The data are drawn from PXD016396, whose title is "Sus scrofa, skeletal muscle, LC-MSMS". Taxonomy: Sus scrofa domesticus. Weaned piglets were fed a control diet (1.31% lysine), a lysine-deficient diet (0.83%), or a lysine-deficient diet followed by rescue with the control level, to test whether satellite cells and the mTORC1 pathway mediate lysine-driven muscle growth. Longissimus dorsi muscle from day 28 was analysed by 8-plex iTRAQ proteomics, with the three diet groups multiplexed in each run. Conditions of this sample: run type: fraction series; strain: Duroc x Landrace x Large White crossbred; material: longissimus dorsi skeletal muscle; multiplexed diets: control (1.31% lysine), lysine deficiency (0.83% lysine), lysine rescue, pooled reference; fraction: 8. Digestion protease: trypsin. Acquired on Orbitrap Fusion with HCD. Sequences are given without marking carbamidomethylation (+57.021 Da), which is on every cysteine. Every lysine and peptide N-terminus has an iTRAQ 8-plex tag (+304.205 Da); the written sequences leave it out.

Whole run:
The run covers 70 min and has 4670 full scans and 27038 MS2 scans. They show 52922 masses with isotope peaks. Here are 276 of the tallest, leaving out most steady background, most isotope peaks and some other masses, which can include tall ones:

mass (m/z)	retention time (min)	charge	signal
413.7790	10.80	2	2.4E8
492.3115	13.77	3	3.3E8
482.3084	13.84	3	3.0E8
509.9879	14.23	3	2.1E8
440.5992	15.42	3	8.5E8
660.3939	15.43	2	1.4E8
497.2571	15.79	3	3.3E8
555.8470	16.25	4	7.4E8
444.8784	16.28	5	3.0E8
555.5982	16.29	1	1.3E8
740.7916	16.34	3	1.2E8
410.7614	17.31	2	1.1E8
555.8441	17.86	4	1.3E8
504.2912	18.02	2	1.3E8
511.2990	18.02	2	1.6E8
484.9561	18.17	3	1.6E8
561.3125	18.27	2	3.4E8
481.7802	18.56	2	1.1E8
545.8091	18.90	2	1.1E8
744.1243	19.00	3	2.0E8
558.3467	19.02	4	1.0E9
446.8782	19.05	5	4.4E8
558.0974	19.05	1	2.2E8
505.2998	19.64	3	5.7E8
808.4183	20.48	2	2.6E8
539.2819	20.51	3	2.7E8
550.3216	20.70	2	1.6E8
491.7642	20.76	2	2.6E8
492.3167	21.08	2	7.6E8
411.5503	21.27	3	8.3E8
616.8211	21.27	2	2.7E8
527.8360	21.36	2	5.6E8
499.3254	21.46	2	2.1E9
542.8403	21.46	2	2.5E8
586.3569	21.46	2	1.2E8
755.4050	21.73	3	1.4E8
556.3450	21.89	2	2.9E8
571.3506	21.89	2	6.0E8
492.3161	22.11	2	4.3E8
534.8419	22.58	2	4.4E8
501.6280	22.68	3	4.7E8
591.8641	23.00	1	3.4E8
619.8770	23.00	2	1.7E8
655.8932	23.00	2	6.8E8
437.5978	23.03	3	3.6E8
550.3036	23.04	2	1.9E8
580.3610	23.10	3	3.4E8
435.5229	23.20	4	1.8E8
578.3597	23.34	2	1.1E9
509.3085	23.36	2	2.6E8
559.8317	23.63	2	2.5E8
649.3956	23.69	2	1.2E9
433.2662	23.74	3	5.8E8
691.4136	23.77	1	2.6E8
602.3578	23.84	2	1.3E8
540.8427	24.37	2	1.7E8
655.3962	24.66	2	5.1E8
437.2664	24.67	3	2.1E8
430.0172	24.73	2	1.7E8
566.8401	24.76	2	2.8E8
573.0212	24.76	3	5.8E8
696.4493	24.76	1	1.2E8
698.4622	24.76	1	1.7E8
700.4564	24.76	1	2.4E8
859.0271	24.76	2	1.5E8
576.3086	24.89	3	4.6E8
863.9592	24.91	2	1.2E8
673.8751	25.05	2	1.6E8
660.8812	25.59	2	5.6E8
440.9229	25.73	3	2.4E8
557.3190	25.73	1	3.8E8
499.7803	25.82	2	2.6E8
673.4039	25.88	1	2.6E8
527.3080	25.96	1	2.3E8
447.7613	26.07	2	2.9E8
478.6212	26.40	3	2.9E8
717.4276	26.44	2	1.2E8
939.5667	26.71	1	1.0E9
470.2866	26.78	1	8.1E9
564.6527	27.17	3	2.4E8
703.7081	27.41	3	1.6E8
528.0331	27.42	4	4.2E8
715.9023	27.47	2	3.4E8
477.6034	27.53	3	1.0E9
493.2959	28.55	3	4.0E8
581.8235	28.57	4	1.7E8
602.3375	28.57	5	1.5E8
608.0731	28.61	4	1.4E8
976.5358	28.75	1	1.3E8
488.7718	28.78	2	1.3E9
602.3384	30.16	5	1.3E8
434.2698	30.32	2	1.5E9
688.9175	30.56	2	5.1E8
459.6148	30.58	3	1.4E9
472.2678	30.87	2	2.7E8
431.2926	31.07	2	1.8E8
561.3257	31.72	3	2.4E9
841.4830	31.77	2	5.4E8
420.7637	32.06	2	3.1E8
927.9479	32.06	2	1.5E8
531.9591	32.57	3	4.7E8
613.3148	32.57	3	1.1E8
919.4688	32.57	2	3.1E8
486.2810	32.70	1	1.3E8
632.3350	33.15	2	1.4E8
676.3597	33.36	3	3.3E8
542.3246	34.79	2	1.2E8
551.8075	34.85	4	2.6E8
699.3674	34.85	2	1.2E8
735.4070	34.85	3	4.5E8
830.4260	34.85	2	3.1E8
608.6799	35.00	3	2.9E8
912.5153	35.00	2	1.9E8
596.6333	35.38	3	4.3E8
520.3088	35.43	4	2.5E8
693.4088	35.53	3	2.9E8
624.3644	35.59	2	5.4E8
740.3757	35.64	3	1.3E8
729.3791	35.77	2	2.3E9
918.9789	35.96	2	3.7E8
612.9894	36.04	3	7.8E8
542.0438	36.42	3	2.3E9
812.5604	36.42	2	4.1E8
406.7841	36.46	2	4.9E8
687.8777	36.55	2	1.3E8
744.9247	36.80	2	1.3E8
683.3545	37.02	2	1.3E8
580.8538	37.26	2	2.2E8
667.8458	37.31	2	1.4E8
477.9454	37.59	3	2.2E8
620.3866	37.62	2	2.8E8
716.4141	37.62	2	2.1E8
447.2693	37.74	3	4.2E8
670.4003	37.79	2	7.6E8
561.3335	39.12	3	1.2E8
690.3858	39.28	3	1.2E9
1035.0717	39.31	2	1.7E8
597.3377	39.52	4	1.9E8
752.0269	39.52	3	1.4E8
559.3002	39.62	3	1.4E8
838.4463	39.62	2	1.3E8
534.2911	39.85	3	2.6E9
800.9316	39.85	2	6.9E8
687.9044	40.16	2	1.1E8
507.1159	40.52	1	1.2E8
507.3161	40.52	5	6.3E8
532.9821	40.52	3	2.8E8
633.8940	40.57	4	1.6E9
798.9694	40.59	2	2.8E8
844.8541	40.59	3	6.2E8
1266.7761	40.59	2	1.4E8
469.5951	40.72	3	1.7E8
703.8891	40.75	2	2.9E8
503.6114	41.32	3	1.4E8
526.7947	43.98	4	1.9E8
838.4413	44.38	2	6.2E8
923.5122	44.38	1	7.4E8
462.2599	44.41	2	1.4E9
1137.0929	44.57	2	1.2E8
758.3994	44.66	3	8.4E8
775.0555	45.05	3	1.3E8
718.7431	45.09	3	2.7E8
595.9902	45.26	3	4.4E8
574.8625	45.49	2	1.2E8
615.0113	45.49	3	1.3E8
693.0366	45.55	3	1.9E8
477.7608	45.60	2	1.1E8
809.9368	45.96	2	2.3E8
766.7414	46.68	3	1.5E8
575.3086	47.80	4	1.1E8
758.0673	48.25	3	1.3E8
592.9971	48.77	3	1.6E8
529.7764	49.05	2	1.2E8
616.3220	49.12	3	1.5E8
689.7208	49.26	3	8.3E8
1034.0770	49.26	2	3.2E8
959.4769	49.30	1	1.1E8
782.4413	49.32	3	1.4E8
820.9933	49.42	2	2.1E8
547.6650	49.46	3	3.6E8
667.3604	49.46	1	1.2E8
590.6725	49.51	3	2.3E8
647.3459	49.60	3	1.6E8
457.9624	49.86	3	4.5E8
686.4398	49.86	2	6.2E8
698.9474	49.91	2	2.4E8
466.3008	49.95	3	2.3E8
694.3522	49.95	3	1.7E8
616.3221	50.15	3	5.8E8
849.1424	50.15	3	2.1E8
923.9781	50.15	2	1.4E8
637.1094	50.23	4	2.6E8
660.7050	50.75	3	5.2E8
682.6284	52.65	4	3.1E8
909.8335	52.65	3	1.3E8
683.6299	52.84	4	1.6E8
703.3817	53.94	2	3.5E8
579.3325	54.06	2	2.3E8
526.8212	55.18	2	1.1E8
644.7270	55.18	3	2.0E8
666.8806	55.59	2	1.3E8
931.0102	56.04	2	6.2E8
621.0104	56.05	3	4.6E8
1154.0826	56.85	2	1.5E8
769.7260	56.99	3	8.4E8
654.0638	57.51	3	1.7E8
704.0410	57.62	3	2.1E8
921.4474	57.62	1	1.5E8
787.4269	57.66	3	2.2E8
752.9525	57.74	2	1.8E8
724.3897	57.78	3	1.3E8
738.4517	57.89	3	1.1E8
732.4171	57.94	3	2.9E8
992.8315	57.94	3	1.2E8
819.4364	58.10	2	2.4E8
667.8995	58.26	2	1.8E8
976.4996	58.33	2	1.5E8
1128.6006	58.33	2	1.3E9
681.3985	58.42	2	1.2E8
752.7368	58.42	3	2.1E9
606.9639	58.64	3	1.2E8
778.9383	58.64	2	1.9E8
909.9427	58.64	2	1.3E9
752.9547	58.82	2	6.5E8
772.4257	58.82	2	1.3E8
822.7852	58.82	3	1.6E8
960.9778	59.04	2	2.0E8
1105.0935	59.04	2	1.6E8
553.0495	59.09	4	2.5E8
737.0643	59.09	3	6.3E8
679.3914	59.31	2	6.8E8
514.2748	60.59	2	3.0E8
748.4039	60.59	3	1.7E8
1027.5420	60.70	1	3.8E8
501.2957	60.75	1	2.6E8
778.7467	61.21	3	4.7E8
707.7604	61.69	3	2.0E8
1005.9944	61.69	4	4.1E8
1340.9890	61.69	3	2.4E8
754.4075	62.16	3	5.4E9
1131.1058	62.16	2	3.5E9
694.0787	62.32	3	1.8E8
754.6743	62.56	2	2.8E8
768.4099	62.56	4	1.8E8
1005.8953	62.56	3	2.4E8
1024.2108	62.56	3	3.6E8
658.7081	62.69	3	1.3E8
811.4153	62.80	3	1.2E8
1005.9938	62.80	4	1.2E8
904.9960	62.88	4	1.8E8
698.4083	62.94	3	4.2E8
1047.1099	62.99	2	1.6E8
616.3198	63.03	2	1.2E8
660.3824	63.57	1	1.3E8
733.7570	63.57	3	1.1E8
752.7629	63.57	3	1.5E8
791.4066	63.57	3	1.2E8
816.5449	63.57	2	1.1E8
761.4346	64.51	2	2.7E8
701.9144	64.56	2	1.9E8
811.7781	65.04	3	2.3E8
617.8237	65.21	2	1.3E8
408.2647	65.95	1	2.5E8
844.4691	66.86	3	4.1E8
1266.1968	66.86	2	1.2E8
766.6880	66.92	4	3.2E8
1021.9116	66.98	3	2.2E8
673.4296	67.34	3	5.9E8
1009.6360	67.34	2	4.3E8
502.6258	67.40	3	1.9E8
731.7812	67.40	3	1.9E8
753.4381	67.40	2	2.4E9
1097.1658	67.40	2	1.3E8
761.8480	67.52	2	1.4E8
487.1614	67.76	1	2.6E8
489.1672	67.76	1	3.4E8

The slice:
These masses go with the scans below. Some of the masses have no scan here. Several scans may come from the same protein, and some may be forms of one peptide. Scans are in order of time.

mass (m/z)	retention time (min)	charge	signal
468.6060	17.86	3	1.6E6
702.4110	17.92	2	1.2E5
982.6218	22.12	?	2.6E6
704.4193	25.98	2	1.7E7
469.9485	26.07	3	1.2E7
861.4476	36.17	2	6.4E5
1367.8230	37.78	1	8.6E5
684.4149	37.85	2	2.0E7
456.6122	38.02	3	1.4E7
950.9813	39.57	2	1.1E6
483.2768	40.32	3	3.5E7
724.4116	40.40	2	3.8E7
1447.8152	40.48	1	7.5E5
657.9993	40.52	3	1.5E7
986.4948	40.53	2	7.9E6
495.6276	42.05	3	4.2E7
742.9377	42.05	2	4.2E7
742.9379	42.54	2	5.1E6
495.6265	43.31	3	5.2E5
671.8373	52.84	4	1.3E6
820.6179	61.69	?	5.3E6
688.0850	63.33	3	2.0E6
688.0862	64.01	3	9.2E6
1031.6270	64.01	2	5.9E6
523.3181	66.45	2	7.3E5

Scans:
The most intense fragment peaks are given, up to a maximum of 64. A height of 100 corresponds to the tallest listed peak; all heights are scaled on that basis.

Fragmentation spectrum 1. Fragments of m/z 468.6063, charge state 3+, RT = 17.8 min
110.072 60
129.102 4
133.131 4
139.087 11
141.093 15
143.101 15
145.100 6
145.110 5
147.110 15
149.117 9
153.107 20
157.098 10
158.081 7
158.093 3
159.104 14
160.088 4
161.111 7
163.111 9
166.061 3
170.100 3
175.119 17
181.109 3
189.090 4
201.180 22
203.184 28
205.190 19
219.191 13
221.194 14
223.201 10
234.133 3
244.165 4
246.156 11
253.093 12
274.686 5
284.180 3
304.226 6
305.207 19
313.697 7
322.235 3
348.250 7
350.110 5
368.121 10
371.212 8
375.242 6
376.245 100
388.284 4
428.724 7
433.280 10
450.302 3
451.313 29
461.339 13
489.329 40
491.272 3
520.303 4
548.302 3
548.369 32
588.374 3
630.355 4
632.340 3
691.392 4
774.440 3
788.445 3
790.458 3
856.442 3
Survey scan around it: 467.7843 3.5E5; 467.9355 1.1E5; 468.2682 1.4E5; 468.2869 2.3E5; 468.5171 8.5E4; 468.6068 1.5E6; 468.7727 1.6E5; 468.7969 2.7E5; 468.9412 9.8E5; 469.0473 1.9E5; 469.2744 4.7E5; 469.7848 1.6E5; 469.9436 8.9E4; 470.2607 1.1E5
Potential peptides:
1) AIHDDPK [0.99]
Peak annotations: 110.072 (imm(H)); 253.093 (HD internal); 274.686 (y(2)^2); 313.697 (b(3)^2); 348.250 (a(1)); 371.212 (b(4)^2); 376.245 (b(1)); 428.724 (b(5)^2); 451.313 (y(1)); 461.339 (a(2)); 489.329 (b(2)); 548.369 (y(2)); 856.442 (b(5))

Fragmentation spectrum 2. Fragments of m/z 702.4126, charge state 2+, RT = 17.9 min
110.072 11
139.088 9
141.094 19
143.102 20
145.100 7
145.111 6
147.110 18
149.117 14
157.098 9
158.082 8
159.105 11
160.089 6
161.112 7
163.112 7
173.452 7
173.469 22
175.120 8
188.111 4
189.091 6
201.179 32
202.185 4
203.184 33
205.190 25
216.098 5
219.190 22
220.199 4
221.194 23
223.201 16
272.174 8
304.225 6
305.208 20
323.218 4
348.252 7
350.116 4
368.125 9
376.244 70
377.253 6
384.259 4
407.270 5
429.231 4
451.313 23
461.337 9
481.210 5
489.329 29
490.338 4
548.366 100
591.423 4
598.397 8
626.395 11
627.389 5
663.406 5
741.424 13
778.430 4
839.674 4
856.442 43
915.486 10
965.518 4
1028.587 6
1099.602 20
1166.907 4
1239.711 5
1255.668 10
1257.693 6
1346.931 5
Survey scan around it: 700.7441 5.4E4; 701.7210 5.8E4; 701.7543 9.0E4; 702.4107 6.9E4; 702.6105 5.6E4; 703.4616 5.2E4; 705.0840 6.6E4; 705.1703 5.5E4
Same neutral mass as scan 1, in a different charge state and at about the same time. Recurring here: scan 1's b(1), b(2), b(5), y(1) and y(2).
Potential peptides:
1) AIHDDPK [0.90]
Peak annotations: 110.072 (imm(H)); 348.252 (a(1)); 376.244 (b(1)); 451.313 (y(1)); 461.337 (a(2)); 489.329 (b(2)); 548.366 (y(2)); 598.397 (a(3)); 626.395 (b(3)); 663.406 (y(3)); 741.424 (b(4)); 778.430 (y(4)); 856.442 (b(5)); 915.486 (y(5)); 1028.587 (y(6))

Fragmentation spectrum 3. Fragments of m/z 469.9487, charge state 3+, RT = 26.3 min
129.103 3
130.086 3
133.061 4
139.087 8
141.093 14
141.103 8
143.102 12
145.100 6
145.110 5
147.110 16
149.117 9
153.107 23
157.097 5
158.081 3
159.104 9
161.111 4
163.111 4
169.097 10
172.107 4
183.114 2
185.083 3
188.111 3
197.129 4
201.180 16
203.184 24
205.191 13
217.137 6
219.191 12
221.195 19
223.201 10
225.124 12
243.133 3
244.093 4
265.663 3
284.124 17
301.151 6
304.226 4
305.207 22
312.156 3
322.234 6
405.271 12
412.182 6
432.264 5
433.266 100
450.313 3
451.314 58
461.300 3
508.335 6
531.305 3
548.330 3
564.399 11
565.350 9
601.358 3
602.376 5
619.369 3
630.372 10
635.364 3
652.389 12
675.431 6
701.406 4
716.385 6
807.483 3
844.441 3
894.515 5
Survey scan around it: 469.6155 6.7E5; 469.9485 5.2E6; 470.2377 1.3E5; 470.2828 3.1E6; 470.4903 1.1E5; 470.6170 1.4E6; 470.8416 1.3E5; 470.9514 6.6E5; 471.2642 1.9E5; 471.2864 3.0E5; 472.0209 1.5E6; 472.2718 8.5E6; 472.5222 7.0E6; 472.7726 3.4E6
Potential peptides:
1) QPADQLK [0.99]
Peak annotations: 284.124 (PAD internal); 405.271 (a(1)); 412.182 (PADQ internal); 433.266 (b(1)); 451.314 (y(1)); 564.399 (y(2)); 601.358 (b(3)); 675.431 (y(3)-NH3); 716.385 (b(4)); 807.483 (y(4)); 844.441 (b(5))

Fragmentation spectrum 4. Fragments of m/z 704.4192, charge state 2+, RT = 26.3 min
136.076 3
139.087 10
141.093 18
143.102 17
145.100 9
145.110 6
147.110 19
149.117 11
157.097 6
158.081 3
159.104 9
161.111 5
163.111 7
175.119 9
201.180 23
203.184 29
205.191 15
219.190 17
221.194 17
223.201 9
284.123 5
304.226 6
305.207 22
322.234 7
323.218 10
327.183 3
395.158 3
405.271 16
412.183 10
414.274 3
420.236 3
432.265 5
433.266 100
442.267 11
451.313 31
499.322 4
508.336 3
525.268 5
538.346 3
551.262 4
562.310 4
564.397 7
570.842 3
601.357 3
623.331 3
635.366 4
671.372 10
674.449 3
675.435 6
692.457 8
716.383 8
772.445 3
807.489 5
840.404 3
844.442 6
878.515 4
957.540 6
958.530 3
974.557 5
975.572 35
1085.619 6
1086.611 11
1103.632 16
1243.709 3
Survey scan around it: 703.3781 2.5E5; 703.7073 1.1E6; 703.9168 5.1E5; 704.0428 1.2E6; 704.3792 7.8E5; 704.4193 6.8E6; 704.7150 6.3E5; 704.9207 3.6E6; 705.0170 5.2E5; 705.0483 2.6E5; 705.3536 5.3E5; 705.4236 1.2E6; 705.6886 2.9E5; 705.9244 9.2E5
The same neutral mass as scan 3, in a different charge state and at about the same time. The peaks in common include that scan's b(1), b(3), b(4), b(5), y(1), y(2) and y(4).
Potential peptides:
1) QPADQLK [0.99]
Peak annotations: 284.123 (PAD internal); 405.271 (a(1)); 433.266 (b(1)); 451.313 (y(1)); 564.397 (y(2)); 601.357 (b(3)); 674.449 (y(3)-H2O); 675.435 (y(3)-NH3); 692.457 (y(3)); 716.383 (b(4)); 807.489 (y(4)); 844.442 (b(5)); 878.515 (y(5)); 975.572 (y(6))

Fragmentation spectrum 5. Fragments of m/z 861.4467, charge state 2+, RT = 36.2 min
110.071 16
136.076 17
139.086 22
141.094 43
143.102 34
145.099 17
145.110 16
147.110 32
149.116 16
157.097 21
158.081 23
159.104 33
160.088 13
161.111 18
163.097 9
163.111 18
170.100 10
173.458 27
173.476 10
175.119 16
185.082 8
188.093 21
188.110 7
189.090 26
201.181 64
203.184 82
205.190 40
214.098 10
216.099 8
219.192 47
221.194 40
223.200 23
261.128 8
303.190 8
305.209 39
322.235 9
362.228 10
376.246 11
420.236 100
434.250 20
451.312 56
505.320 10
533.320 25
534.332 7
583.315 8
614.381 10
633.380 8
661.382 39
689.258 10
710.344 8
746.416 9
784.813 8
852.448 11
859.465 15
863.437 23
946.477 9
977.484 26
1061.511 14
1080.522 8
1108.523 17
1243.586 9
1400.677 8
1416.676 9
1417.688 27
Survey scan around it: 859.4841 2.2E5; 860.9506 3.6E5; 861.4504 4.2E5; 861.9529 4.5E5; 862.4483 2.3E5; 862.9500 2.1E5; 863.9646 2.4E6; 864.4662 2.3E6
Potential peptides:
1) DLQSDNMYK [0.99]
Peak annotations: 136.076 (imm(Y)); 420.236 (b(1)); 451.312 (y(1)); 505.320 (a(2)); 533.320 (b(2)); 614.381 (y(2)); 633.380 (a(3)); 661.382 (b(3)); 852.448 (precursor-H2O^2); 859.465 (y(4)); 863.437 (b(5)); 977.484 (b(6)); 1061.511 (y(6)); 1080.522 (a(7)); 1108.523 (b(7))

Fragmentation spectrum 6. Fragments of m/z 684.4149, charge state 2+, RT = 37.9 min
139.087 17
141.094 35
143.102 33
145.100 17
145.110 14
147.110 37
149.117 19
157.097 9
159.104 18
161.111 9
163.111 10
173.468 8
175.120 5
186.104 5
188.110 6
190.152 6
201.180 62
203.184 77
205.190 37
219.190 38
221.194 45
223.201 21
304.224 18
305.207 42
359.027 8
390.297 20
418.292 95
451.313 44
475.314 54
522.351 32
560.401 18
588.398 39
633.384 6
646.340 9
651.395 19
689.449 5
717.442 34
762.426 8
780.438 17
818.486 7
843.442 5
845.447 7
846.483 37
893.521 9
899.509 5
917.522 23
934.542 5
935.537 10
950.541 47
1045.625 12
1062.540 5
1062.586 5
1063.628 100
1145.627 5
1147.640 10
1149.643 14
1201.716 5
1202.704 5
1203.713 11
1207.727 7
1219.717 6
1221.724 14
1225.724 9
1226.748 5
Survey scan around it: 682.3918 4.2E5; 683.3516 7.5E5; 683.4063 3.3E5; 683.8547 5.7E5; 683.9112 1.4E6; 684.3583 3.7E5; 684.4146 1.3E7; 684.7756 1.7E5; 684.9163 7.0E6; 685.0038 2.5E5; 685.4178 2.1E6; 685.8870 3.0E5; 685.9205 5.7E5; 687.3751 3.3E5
Potential peptides:
1) LGLEEAK [0.99]
Peak annotations: 390.297 (a(1)); 418.292 (b(1)); 451.313 (y(1)); 475.314 (b(2)); 522.351 (y(2)); 560.401 (a(3)); 588.398 (b(3)); 633.384 (y(3)-H2O); 651.395 (y(3)); 689.449 (a(4)); 717.442 (b(4)); 762.426 (y(4)-H2O); 780.438 (y(4)); 818.486 (a(5)); 846.483 (b(5)); 893.521 (y(5)); 899.509 (b(6)-H2O); 917.522 (b(6)); 950.541 (y(6))

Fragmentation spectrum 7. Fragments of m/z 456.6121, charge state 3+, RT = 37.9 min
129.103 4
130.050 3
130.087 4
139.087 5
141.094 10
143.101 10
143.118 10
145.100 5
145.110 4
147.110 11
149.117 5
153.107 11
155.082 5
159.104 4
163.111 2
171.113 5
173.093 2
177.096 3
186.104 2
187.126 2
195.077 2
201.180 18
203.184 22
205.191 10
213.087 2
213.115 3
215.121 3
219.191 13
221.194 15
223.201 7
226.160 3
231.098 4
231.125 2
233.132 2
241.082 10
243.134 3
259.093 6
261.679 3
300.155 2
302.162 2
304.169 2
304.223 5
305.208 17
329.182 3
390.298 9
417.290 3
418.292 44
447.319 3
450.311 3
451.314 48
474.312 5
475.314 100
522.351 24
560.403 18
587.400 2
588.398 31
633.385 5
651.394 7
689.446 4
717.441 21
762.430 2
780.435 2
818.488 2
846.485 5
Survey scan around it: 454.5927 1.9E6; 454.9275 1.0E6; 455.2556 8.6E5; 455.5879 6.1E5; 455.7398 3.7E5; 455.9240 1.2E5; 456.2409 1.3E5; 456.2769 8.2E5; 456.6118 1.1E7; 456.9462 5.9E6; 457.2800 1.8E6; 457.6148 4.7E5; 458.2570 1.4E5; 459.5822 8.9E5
The same neutral mass as scan 6, at another charge and at about the same time. Shared peaks include that scan's b(2), b(3), b(4), b(5), y(1), y(2), y(3) and y(4).
Potential peptides:
1) LGLEEAK [0.98]
Peak annotations: 143.118 (GL-CO internal); 171.113 (GL internal); 226.160 (y(1)^2); 231.098 (EE-CO internal); 241.082 (EE-H2O internal); 243.134 (LE internal); 259.093 (EE internal); 261.679 (y(2)^2); 300.155 (GLE internal); 305.208 (cleaved tag); 390.298 (a(1)); 418.292 (b(1)); 447.319 (a(2)); 451.314 (y(1)); 475.314 (b(2)); 522.351 (y(2)); 560.403 (a(3)); 588.398 (b(3)); 633.385 (y(3)-H2O); 651.394 (y(3)); 689.446 (a(4)); 717.441 (b(4)); 762.430 (y(4)-H2O); 780.435 (y(4)); 818.488 (a(5)); 846.485 (b(5))

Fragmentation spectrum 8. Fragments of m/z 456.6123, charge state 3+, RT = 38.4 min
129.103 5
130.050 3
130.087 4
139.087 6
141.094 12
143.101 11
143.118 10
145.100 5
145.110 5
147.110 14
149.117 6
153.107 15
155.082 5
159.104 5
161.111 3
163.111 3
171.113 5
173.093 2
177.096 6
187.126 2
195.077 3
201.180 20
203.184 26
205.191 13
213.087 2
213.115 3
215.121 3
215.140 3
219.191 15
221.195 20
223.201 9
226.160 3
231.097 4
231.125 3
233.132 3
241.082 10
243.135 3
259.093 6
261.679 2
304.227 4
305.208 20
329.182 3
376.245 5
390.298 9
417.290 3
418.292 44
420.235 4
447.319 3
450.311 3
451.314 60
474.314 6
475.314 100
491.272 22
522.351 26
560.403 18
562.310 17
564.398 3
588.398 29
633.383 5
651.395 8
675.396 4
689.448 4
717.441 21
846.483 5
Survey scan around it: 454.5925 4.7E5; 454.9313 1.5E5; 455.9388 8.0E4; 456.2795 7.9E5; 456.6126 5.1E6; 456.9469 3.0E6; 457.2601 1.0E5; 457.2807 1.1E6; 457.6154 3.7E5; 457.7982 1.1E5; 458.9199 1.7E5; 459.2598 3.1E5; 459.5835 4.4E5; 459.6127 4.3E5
Same neutral mass as scan 6, in a different charge state and at about the same time. Shared peaks include that scan's b(1), b(2), b(3), b(4), b(5), y(1), y(2) and y(3).
Potential peptides:
1) LGLEEAK [0.95]
Peak annotations: 143.118 (GL-CO internal); 171.113 (GL internal); 226.160 (y(1)^2); 231.097 (EE-CO internal); 241.082 (EE-H2O internal); 259.093 (EE internal); 261.679 (y(2)^2); 305.208 (cleaved tag); 390.298 (a(1)); 418.292 (b(1)); 447.319 (a(2)); 451.314 (y(1)); 475.314 (b(2)); 522.351 (y(2)); 560.403 (a(3)); 588.398 (b(3)); 633.383 (y(3)-H2O); 651.395 (y(3)); 689.448 (a(4)); 717.441 (b(4)); 846.483 (b(5))

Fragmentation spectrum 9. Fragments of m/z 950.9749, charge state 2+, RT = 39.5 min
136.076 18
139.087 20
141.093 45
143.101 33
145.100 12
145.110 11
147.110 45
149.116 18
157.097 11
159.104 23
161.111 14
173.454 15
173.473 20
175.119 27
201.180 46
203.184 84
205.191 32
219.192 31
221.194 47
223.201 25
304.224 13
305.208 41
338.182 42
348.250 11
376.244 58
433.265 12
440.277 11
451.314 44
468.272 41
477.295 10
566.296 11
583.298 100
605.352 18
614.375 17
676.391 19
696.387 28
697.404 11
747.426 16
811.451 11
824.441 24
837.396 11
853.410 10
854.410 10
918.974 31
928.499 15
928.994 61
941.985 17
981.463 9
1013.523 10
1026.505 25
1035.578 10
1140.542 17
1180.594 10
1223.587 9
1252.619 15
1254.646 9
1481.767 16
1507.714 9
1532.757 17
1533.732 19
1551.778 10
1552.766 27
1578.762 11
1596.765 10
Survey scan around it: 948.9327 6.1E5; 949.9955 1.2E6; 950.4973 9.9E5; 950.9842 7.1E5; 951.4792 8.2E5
Potential peptides:
1) YDLQSDNM[Oxidation]YK [0.99]
Peak annotations: 136.076 (imm(Y)); 305.208 (cleaved tag); 440.277 (a(1)); 451.314 (y(1)); 468.272 (b(1)); 583.298 (b(2)); 614.375 (y(2)); 696.387 (b(3)); 811.451 (y(4)-CH4SO); 824.441 (b(4)); 918.974 (precursor-CH4SO^2); 941.985 (precursor-H2O^2); 1026.505 (b(6)); 1140.542 (b(7))

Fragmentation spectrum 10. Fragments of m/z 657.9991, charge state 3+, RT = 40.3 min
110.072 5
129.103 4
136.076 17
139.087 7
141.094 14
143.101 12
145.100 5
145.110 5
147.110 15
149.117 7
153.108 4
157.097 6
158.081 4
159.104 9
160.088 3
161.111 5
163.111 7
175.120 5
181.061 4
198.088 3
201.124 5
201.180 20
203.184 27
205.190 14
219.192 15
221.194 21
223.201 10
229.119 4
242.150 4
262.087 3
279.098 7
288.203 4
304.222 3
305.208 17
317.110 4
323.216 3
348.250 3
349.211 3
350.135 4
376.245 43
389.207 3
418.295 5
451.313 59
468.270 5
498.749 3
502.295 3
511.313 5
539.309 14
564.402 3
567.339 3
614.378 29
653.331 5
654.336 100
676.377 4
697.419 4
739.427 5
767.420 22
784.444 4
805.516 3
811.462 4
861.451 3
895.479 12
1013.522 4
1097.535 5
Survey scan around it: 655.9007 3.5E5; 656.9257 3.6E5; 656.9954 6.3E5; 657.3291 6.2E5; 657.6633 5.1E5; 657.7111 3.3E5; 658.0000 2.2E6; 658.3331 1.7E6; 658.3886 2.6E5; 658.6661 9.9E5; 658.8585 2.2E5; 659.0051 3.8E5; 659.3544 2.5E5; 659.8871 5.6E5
Relative to scan 9, the neutral mass is about 71.04 Da heavier. Recurring here: that scan's y(1) and y(2). Moved by the same mass: scan 9's b(1) to 539.309 (b(2) here), b(2) to 654.336 (b(3) here), b(3) to 767.420 (b(4) here), b(4) to 895.479 (b(5) here), b(6) to 1097.535 (b(7) here).
Potential peptides:
1) AYDLQSDNM[Oxidation]YK [0.99]
Peak annotations: 136.076 (imm(Y)); 201.124 (DL-CO internal); 229.119 (DL internal); 242.150 (LQ internal); 279.098 (YD internal); 348.250 (a(1)); 376.245 (b(1)); 451.313 (y(1)); 511.313 (a(2)); 539.309 (b(2)); 614.378 (y(2)); 654.336 (b(3)); 697.419 (y(3)-CH4SO); 739.427 (a(4)); 767.420 (b(4)); 895.479 (b(5)); 1097.535 (b(7))

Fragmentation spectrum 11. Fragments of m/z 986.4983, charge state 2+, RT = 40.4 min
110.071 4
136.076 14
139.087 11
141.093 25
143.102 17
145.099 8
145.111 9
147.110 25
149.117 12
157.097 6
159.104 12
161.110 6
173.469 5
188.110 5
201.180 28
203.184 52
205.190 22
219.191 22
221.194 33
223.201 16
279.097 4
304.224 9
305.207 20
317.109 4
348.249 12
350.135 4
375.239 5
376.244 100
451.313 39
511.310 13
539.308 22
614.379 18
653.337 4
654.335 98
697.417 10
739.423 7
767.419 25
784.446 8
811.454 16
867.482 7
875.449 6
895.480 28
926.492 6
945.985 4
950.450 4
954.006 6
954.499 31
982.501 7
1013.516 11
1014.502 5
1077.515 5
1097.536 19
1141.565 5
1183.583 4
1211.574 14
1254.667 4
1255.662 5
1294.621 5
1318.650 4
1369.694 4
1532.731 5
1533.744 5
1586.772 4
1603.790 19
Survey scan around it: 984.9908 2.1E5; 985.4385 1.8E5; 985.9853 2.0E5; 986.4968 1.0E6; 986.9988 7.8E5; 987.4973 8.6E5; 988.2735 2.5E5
The same neutral mass as scan 10, in a different charge state and at about the same time. The peaks in common include scan 10's b(1), b(2), b(3), b(4), b(5), b(7), y(1) and y(2).
Potential peptides:
1) AYDLQSDNM[Oxidation]YK [0.99]
Peak annotations: 136.076 (imm(Y)); 279.097 (YD internal); 317.109 (SDN internal); 348.249 (a(1)); 376.244 (b(1)); 451.313 (y(1)); 511.310 (a(2)); 539.308 (b(2)); 614.379 (y(2)); 654.335 (b(3)); 697.417 (y(3)-CH4SO); 739.423 (a(4)); 767.419 (b(4)); 811.454 (y(4)-CH4SO); 867.482 (a(5)); 875.449 (y(4)); 895.480 (b(5)); 954.499 (precursor-CH4SO^2); 982.501 (b(6)); 1013.516 (y(6)-CH4SO); 1077.515 (y(6)); 1097.536 (b(7)); 1141.565 (y(7)-CH4SO); 1183.583 (a(8)); 1211.574 (b(8)); 1318.650 (y(8)); 1532.731 (y(10)-CH4SO); 1533.744 (y(10)-CH4SO M+1)

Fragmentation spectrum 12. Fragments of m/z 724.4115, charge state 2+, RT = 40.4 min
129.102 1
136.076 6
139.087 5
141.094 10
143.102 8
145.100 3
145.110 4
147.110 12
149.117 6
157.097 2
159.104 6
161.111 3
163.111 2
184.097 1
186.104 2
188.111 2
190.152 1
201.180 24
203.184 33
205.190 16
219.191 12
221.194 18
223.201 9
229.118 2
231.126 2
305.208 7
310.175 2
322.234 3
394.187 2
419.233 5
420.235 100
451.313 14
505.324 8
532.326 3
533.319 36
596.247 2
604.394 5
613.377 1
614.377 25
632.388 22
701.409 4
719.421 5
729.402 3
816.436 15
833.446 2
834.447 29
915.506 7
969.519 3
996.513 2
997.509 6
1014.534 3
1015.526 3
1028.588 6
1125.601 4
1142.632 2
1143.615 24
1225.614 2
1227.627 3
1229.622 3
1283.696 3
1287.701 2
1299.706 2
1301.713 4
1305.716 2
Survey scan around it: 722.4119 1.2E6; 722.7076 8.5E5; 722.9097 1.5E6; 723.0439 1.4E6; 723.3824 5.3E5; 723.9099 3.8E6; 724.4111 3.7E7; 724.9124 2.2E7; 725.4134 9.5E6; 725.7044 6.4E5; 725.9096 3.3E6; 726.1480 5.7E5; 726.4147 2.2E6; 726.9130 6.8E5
Potential peptides:
1) DIVSDYK [0.99]
Peak annotations: 136.076 (imm(Y)); 420.235 (b(1)); 451.313 (y(1)); 505.324 (a(2)); 533.319 (b(2)); 604.394 (a(3)); 614.377 (y(2)); 632.388 (b(3)); 701.409 (b(4)-H2O); 719.421 (b(4)); 729.402 (y(3)); 816.436 (y(4)); 834.447 (b(5)); 915.506 (y(5)); 969.519 (a(6)); 997.509 (b(6)); 1028.588 (y(6))

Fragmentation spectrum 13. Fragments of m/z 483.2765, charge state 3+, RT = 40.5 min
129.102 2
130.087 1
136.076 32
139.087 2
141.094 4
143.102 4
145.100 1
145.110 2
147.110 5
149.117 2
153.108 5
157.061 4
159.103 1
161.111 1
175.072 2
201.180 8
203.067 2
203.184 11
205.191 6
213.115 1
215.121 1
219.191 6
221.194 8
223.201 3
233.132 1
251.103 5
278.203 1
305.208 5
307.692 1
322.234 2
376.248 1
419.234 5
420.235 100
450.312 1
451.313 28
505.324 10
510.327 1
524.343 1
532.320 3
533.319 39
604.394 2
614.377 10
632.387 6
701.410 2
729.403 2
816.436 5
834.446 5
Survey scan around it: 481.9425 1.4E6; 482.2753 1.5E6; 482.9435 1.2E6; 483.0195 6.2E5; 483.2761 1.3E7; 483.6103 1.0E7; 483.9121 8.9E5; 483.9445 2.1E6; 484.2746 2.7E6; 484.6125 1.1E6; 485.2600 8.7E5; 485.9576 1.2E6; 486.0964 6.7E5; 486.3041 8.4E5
Same neutral mass as scan 12, at another charge and at about the same time. Recurring here: scan 12's b(1), b(2), b(3), b(5), y(1), y(2), y(3) and y(4).
Potential peptides:
1) DIVSDYK [0.99]
Peak annotations: 136.076 (imm(Y)); 175.072 (SD-CO internal); 203.067 (SD internal); 305.208 (cleaved tag); 307.692 (y(2)^2); 420.235 (b(1)); 451.313 (y(1)); 505.324 (a(2)); 533.319 (b(2)); 604.394 (a(3)); 614.377 (y(2)); 632.387 (b(3)); 701.410 (b(4)-H2O); 729.403 (y(3)); 816.436 (y(4)); 834.446 (b(5))

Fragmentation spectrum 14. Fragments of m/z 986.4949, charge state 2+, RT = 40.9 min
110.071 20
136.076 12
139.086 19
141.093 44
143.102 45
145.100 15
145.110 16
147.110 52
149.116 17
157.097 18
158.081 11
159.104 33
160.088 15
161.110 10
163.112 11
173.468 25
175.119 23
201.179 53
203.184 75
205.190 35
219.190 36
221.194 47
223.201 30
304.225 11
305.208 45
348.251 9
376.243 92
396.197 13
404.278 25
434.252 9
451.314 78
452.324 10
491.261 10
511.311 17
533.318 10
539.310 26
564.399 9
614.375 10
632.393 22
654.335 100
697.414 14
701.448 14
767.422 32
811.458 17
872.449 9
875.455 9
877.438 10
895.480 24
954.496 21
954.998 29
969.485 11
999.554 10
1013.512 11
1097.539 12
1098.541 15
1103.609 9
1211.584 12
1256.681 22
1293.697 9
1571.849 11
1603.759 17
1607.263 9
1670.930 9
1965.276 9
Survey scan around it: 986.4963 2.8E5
Same neutral mass as scan 10, at another charge. Shared peaks include scan 10's b(1), b(2), b(3), b(4), b(5), b(7), y(1) and y(2).
Potential peptides:
1) AYDLQSDNM[Oxidation]YK [0.99]
Peak annotations: 136.076 (imm(Y)); 305.208 (cleaved tag); 348.251 (a(1)); 376.243 (b(1)); 451.314 (y(1)); 511.311 (a(2)); 539.310 (b(2)); 614.375 (y(2)); 654.335 (b(3)); 697.414 (y(3)-CH4SO); 767.422 (b(4)); 811.458 (y(4)-CH4SO); 875.455 (y(4)); 895.480 (b(5)); 954.496 (precursor-CH4SO^2); 954.998 (precursor-CH4SO^2 M+1); 1013.512 (y(6)-CH4SO); 1097.539 (b(7)); 1098.541 (b(7) M+1); 1211.584 (b(8))

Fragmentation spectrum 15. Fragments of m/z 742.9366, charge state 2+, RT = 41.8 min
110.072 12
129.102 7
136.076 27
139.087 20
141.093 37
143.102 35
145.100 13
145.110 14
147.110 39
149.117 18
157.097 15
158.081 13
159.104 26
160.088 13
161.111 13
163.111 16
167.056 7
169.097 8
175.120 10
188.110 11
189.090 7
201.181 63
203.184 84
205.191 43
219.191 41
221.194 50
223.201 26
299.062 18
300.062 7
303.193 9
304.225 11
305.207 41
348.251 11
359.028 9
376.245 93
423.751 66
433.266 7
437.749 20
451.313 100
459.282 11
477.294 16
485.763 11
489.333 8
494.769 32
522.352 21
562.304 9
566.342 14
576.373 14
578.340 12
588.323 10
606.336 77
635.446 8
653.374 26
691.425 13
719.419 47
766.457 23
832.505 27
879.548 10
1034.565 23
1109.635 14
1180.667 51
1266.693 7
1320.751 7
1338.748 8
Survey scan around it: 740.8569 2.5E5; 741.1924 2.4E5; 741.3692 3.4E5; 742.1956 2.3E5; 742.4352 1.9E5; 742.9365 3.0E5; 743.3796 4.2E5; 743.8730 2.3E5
Potential peptides:
1) ATEILSDK [0.99]
Peak annotations: 348.251 (a(1)); 376.245 (b(1)); 451.313 (y(1)); 459.282 (b(2)-H2O); 477.294 (b(2)); 566.342 (y(2)); 578.340 (a(3)); 588.323 (b(3)-H2O); 606.336 (b(3)); 653.374 (y(3)); 691.425 (a(4)); 719.419 (b(4)); 766.457 (y(4)); 832.505 (b(5)); 879.548 (y(5)); 1034.565 (b(7)); 1109.635 (y(7))

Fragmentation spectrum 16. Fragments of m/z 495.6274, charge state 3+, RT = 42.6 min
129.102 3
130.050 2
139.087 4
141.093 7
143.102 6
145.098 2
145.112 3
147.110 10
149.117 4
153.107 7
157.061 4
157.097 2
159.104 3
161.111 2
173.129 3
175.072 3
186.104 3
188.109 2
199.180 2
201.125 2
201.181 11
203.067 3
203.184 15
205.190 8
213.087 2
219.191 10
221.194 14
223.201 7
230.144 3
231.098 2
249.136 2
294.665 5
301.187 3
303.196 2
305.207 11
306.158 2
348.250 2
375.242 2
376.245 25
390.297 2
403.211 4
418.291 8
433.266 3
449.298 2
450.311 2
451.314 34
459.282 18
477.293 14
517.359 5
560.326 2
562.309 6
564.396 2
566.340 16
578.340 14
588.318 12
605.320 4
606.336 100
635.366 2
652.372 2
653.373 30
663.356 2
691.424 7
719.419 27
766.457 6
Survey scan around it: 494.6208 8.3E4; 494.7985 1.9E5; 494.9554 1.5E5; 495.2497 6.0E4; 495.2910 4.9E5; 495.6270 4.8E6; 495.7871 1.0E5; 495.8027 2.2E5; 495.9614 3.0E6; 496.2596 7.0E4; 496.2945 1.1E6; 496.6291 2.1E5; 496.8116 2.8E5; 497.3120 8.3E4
The same neutral mass as scan 15, in a different charge state. Shared peaks include that scan's b(1), b(2), b(3), b(4), y(1), y(2), y(3) and y(4).
Potential peptides:
1) ATEILSDK [0.99]
Peak annotations: 175.072 (SD-CO internal); 203.067 (SD internal); 213.087 (TE-H2O internal); 231.098 (TE internal); 348.250 (a(1)); 376.245 (b(1)); 449.298 (a(2)); 451.314 (y(1)); 459.282 (b(2)-H2O); 477.293 (b(2)); 566.340 (y(2)); 578.340 (a(3)); 588.318 (b(3)-H2O); 606.336 (b(3)); 635.366 (y(3)-H2O); 653.373 (y(3)); 691.424 (a(4)); 719.419 (b(4)); 766.457 (y(4))

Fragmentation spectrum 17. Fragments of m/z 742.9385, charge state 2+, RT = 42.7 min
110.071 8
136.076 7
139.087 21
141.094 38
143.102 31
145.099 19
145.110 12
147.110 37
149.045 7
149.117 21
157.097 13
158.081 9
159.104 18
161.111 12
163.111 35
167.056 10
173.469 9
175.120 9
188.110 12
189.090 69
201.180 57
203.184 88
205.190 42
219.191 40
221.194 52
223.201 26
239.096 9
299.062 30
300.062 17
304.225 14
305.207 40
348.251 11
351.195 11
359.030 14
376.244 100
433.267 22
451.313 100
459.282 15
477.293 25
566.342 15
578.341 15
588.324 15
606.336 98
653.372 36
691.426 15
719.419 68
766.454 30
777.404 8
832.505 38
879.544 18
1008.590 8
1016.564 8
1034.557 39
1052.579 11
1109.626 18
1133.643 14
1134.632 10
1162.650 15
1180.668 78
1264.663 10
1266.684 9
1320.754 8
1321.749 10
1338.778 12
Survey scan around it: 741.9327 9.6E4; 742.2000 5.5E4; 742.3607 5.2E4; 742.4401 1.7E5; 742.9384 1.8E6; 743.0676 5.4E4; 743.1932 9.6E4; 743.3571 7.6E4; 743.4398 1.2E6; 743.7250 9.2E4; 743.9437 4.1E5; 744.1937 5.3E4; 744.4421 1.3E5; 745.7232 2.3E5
The same neutral mass as scan 16, at another charge and at about the same time. Recurring here: scan 16's b(1), b(2), b(3), b(4), y(1), y(2), y(3) and y(4).
Potential peptides:
1) ATEILSDK [0.99]
Peak annotations: 348.251 (a(1)); 376.244 (b(1)); 451.313 (y(1)); 459.282 (b(2)-H2O); 477.293 (b(2)); 566.342 (y(2)); 578.341 (a(3)); 588.324 (b(3)-H2O); 606.336 (b(3)); 653.372 (y(3)); 691.426 (a(4)); 719.419 (b(4)); 766.454 (y(4)); 832.505 (b(5)); 879.544 (y(5)); 1008.590 (y(6)); 1034.557 (b(7)); 1109.626 (y(7))

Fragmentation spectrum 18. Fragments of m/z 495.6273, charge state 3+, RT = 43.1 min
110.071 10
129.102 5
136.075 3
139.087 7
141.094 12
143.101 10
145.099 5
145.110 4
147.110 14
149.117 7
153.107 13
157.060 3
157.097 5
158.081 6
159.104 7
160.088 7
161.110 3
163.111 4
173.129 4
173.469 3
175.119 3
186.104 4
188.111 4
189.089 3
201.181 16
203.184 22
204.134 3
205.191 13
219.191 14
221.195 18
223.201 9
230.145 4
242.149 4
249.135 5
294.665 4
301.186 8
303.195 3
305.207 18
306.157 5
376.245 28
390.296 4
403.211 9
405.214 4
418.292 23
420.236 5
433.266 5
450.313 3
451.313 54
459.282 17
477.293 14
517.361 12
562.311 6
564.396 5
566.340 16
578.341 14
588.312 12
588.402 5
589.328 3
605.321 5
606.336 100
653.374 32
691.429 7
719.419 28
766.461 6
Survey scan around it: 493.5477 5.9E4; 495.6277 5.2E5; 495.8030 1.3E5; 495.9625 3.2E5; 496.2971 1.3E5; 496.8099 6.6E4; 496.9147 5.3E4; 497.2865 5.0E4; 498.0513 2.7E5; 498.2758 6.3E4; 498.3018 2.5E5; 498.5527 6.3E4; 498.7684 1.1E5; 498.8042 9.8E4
Same precursor as scan 16 and at about the same time. The peaks in common include scan 16's b(1), b(2), b(3), b(4), y(1), y(2), y(3) and y(4).
Potential peptides:
1) ATEILSDK [0.99]
Peak annotations: 376.245 (b(1)); 451.313 (y(1)); 459.282 (b(2)-H2O); 477.293 (b(2)); 566.340 (y(2)); 578.341 (a(3)); 606.336 (b(3)); 653.374 (y(3)); 719.419 (b(4)); 766.461 (y(4))

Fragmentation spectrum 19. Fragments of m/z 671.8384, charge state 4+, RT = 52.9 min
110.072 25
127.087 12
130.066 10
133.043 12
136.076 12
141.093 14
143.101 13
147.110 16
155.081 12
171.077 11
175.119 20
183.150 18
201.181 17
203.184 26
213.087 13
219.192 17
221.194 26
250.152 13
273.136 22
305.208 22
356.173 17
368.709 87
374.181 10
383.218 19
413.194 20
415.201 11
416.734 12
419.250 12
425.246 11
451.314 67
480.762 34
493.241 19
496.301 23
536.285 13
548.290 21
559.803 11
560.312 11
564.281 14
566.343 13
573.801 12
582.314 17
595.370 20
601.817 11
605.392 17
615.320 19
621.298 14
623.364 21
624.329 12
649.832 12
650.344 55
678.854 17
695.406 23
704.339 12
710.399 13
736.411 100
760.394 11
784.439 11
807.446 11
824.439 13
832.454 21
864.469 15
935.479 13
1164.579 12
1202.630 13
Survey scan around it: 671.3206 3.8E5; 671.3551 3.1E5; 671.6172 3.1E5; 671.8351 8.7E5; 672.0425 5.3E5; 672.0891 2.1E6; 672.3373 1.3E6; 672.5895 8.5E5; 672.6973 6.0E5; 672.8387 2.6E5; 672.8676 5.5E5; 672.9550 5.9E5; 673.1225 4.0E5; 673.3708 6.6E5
Potential peptides:
1) NYLHQWTCLPDQNDVIHAR [0.99]
Peak annotations: 110.072 (imm(H)); 133.043 (imm(C(cam))); 136.076 (imm(Y)); 175.119 (y(1)); 383.218 (y(3)); 416.734 (b(4)^2); 419.250 (b(1)); 480.762 (b(5)^2); 496.301 (y(4)); 573.801 (b(6)^2); 582.314 (b(2)); 595.370 (y(5)); 615.320 (b(7)-H2O^2); 624.329 (b(7)^2); 695.406 (b(3)); 704.339 (b(8)^2); 710.399 (y(6)); 824.439 (y(7)); 832.454 (b(4)); 935.479 (y(8)-NH3); 1164.579 (y(10))

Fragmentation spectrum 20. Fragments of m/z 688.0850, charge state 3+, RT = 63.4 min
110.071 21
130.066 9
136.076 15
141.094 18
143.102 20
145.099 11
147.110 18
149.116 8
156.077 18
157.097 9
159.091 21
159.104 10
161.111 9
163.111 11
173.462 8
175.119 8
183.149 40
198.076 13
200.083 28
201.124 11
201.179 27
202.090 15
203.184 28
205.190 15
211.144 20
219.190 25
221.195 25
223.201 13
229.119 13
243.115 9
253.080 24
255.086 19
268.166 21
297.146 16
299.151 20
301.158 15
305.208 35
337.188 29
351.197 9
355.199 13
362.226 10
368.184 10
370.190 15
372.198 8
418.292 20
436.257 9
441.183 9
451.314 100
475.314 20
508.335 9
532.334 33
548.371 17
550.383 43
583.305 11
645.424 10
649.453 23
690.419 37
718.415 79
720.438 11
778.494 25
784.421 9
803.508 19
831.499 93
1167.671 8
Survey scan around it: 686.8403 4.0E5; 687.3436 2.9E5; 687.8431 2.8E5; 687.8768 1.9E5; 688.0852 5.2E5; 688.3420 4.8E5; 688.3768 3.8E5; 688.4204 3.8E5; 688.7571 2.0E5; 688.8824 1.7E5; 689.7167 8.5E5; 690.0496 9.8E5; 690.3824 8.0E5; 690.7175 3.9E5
Potential peptides:
1) GIGWIPLGSVEVVK [0.99]
Peak annotations: 159.091 (imm(W)); 268.166 (PLG internal); 451.314 (y(1)); 475.314 (b(2)); 532.334 (b(3)); 550.383 (y(2)); 583.305 (PLGSVE internal); 649.453 (y(3)); 690.419 (a(4)); 718.415 (b(4)); 778.494 (y(4)); 803.508 (a(5)); 831.499 (b(5)); 1167.671 (b(9)-H2O)

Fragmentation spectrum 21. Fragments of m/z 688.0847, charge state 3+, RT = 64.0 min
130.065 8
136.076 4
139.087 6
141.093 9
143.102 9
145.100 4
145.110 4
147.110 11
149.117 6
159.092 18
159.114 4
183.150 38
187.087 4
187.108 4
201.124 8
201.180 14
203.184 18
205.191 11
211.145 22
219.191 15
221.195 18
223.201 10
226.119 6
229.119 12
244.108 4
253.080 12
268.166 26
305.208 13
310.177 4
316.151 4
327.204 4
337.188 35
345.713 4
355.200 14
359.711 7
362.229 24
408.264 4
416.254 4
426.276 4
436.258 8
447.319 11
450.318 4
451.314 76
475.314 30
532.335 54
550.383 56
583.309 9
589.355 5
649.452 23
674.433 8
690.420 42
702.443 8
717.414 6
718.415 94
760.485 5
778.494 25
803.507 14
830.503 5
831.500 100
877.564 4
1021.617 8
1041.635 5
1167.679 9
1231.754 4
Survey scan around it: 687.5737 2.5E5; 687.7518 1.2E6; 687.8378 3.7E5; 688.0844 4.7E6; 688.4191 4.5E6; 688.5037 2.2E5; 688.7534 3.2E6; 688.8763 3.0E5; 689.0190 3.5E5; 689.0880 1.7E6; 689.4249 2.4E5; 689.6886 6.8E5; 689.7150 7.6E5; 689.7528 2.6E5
Same precursor as scan 20. Shared peaks include that scan's b(2), b(3), b(4), b(5), y(1), y(2), y(3) and y(4).
Potential peptides:
1) GIGWIPLGSVEVVK [0.99]
Peak annotations: 159.092 (imm(W)); 159.114 (SV-CO internal); 183.150 (IP-CO internal); 187.108 (SV internal); 201.124 (VE-CO internal); 211.145 (IP internal); 229.119 (VE internal); 244.108 (GW internal); 268.166 (PLG internal); 316.151 (SVE internal); 362.229 (b(1)); 447.319 (a(2)); 451.314 (y(1)); 475.314 (b(2)); 532.335 (b(3)); 550.383 (y(2)); 583.309 (PLGSVE internal); 649.452 (y(3)); 690.420 (a(4)); 718.415 (b(4)); 760.485 (y(4)-H2O); 778.494 (y(4)); 803.507 (a(5)); 831.500 (b(5)); 877.564 (y(5)); 1021.617 (y(7)); 1041.635 (b(7)); 1167.679 (b(9)-H2O); 1231.754 (y(9))

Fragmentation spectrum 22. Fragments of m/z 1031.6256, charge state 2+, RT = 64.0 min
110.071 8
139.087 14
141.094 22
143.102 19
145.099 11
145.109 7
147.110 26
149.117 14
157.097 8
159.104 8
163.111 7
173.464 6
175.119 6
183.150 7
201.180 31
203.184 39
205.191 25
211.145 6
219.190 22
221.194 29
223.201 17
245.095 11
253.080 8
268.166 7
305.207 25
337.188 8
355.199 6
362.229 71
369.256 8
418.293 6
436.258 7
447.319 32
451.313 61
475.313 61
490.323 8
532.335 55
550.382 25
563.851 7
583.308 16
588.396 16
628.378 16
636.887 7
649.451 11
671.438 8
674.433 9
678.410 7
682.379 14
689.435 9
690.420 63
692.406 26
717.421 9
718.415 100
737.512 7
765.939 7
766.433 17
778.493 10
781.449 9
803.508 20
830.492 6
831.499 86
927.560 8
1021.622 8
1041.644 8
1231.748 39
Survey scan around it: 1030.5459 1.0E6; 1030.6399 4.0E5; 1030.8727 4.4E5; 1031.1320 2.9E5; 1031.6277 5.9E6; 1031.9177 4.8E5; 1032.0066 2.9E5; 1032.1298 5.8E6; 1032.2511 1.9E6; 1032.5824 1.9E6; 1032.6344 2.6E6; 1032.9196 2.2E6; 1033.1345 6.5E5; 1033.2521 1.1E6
Same neutral mass as scan 20, in a different charge state. The peaks in common include that scan's b(2), b(3), b(4), b(5), y(1), y(2), y(3) and y(4).
Potential peptides:
1) GIGWIPLGSVEVVK [0.99]
Peak annotations: 268.166 (PLG internal); 362.229 (b(1)); 447.319 (a(2)); 451.313 (y(1)); 475.313 (b(2)); 532.335 (b(3)); 550.382 (y(2)); 583.308 (PLGSVE internal); 649.451 (y(3)); 690.420 (a(4)); 718.415 (b(4)); 778.493 (y(4)); 803.508 (a(5)); 831.499 (b(5)); 1021.622 (y(7)); 1041.644 (b(7)); 1231.748 (y(9))

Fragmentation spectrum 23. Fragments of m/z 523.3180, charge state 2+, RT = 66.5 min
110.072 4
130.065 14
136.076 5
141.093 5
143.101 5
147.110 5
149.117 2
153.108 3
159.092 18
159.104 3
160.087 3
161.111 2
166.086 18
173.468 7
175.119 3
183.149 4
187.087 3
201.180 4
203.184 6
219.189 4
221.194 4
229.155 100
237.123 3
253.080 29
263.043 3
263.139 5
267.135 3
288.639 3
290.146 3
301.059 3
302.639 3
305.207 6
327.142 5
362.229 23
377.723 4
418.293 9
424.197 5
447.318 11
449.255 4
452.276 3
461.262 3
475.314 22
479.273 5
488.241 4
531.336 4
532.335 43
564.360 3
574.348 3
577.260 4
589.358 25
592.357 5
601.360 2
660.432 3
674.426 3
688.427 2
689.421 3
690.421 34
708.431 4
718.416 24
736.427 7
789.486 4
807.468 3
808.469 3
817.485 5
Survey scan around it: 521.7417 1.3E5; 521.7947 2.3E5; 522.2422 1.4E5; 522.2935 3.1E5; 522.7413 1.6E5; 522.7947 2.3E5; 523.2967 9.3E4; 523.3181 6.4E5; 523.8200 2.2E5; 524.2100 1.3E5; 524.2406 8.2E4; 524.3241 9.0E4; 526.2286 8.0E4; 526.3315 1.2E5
Potential peptides:
1) GIGWVPI [0.45]
2) GIGWVPL [0.45]
3) anything else [0.10]
I/L variants: identical fragment masses.
Peak annotations (best match): 159.092 (imm(W)); 229.155 (y(2)); 362.229 (b(1)); 447.318 (a(2)); 475.314 (b(2)); 532.335 (b(3)); 690.421 (a(4)); 718.416 (b(4)); 789.486 (a(5)); 817.485 (b(5))

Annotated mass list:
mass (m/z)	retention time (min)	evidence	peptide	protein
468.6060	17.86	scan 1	AIHDDPK	SH3 domain-containing protein (A0A8D1MNM1)
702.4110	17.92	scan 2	AIHDDPK	SH3 domain-containing protein (A0A8D1MNM1)
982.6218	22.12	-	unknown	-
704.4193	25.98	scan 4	QPADQLK	SH3 domain-containing protein (A0A8D1MNM1)
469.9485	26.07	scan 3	QPADQLK	SH3 domain-containing protein (A0A8D1MNM1)
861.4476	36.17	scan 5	DLQSDNMYK	SH3 domain-containing protein (A0A8D1MNM1)
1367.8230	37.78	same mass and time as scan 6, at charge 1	LGLEEAK	SH3 domain-containing protein (A0A8D1MNM1)
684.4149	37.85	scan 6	LGLEEAK	SH3 domain-containing protein (A0A8D1MNM1)
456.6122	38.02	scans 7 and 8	LGLEEAK	SH3 domain-containing protein (A0A8D1MNM1)
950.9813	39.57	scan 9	YDLQSDNM[Oxidation]YK	SH3 domain-containing protein (A0A8D1MNM1)
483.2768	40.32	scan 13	DIVSDYK	SH3 domain-containing protein (A0A8D1MNM1)
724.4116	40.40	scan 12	DIVSDYK	SH3 domain-containing protein (A0A8D1MNM1)
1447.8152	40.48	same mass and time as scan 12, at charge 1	DIVSDYK	SH3 domain-containing protein (A0A8D1MNM1)
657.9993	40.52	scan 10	AYDLQSDNM[Oxidation]YK	SH3 domain-containing protein (A0A8D1MNM1)
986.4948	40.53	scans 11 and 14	AYDLQSDNM[Oxidation]YK	SH3 domain-containing protein (A0A8D1MNM1)
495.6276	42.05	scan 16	ATEILSDK	SH3 domain-containing protein (A0A8D1MNM1)
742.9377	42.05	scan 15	ATEILSDK	SH3 domain-containing protein (A0A8D1MNM1)
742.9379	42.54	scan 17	ATEILSDK	SH3 domain-containing protein (A0A8D1MNM1)
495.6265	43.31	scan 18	ATEILSDK	SH3 domain-containing protein (A0A8D1MNM1)
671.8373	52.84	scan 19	NYLHQWTCLPDQNDVIHAR	SH3 domain-containing protein (A0A8D1MNM1)
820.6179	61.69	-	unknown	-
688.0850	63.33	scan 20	GIGWIPLGSVEVVK	SH3 domain-containing protein (A0A8D1MNM1)
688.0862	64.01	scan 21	GIGWIPLGSVEVVK	SH3 domain-containing protein (A0A8D1MNM1)
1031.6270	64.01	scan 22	GIGWIPLGSVEVVK	SH3 domain-containing protein (A0A8D1MNM1)
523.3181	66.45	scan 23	GIGWVPI (I or L uncertain)	SH3 domain-containing protein (A0A8D1MNM1)

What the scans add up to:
- Scans 1, 2, 3, 4, 5, 6, 7, 8, 9, 10, 11, 12, 13, 14, 15, 16, 17, 18, 19, 20, 21, 22 and 23: 11 peptides of SH3 domain-containing protein (A0A8D1MNM1). These scans cover residues 2755-2761, 2805-2811, 2884-2894, 2902-2908, 2919-2926, 3025-3031, 3107-3125, 3388-3401 and 3659-3665 of its 6666 residues.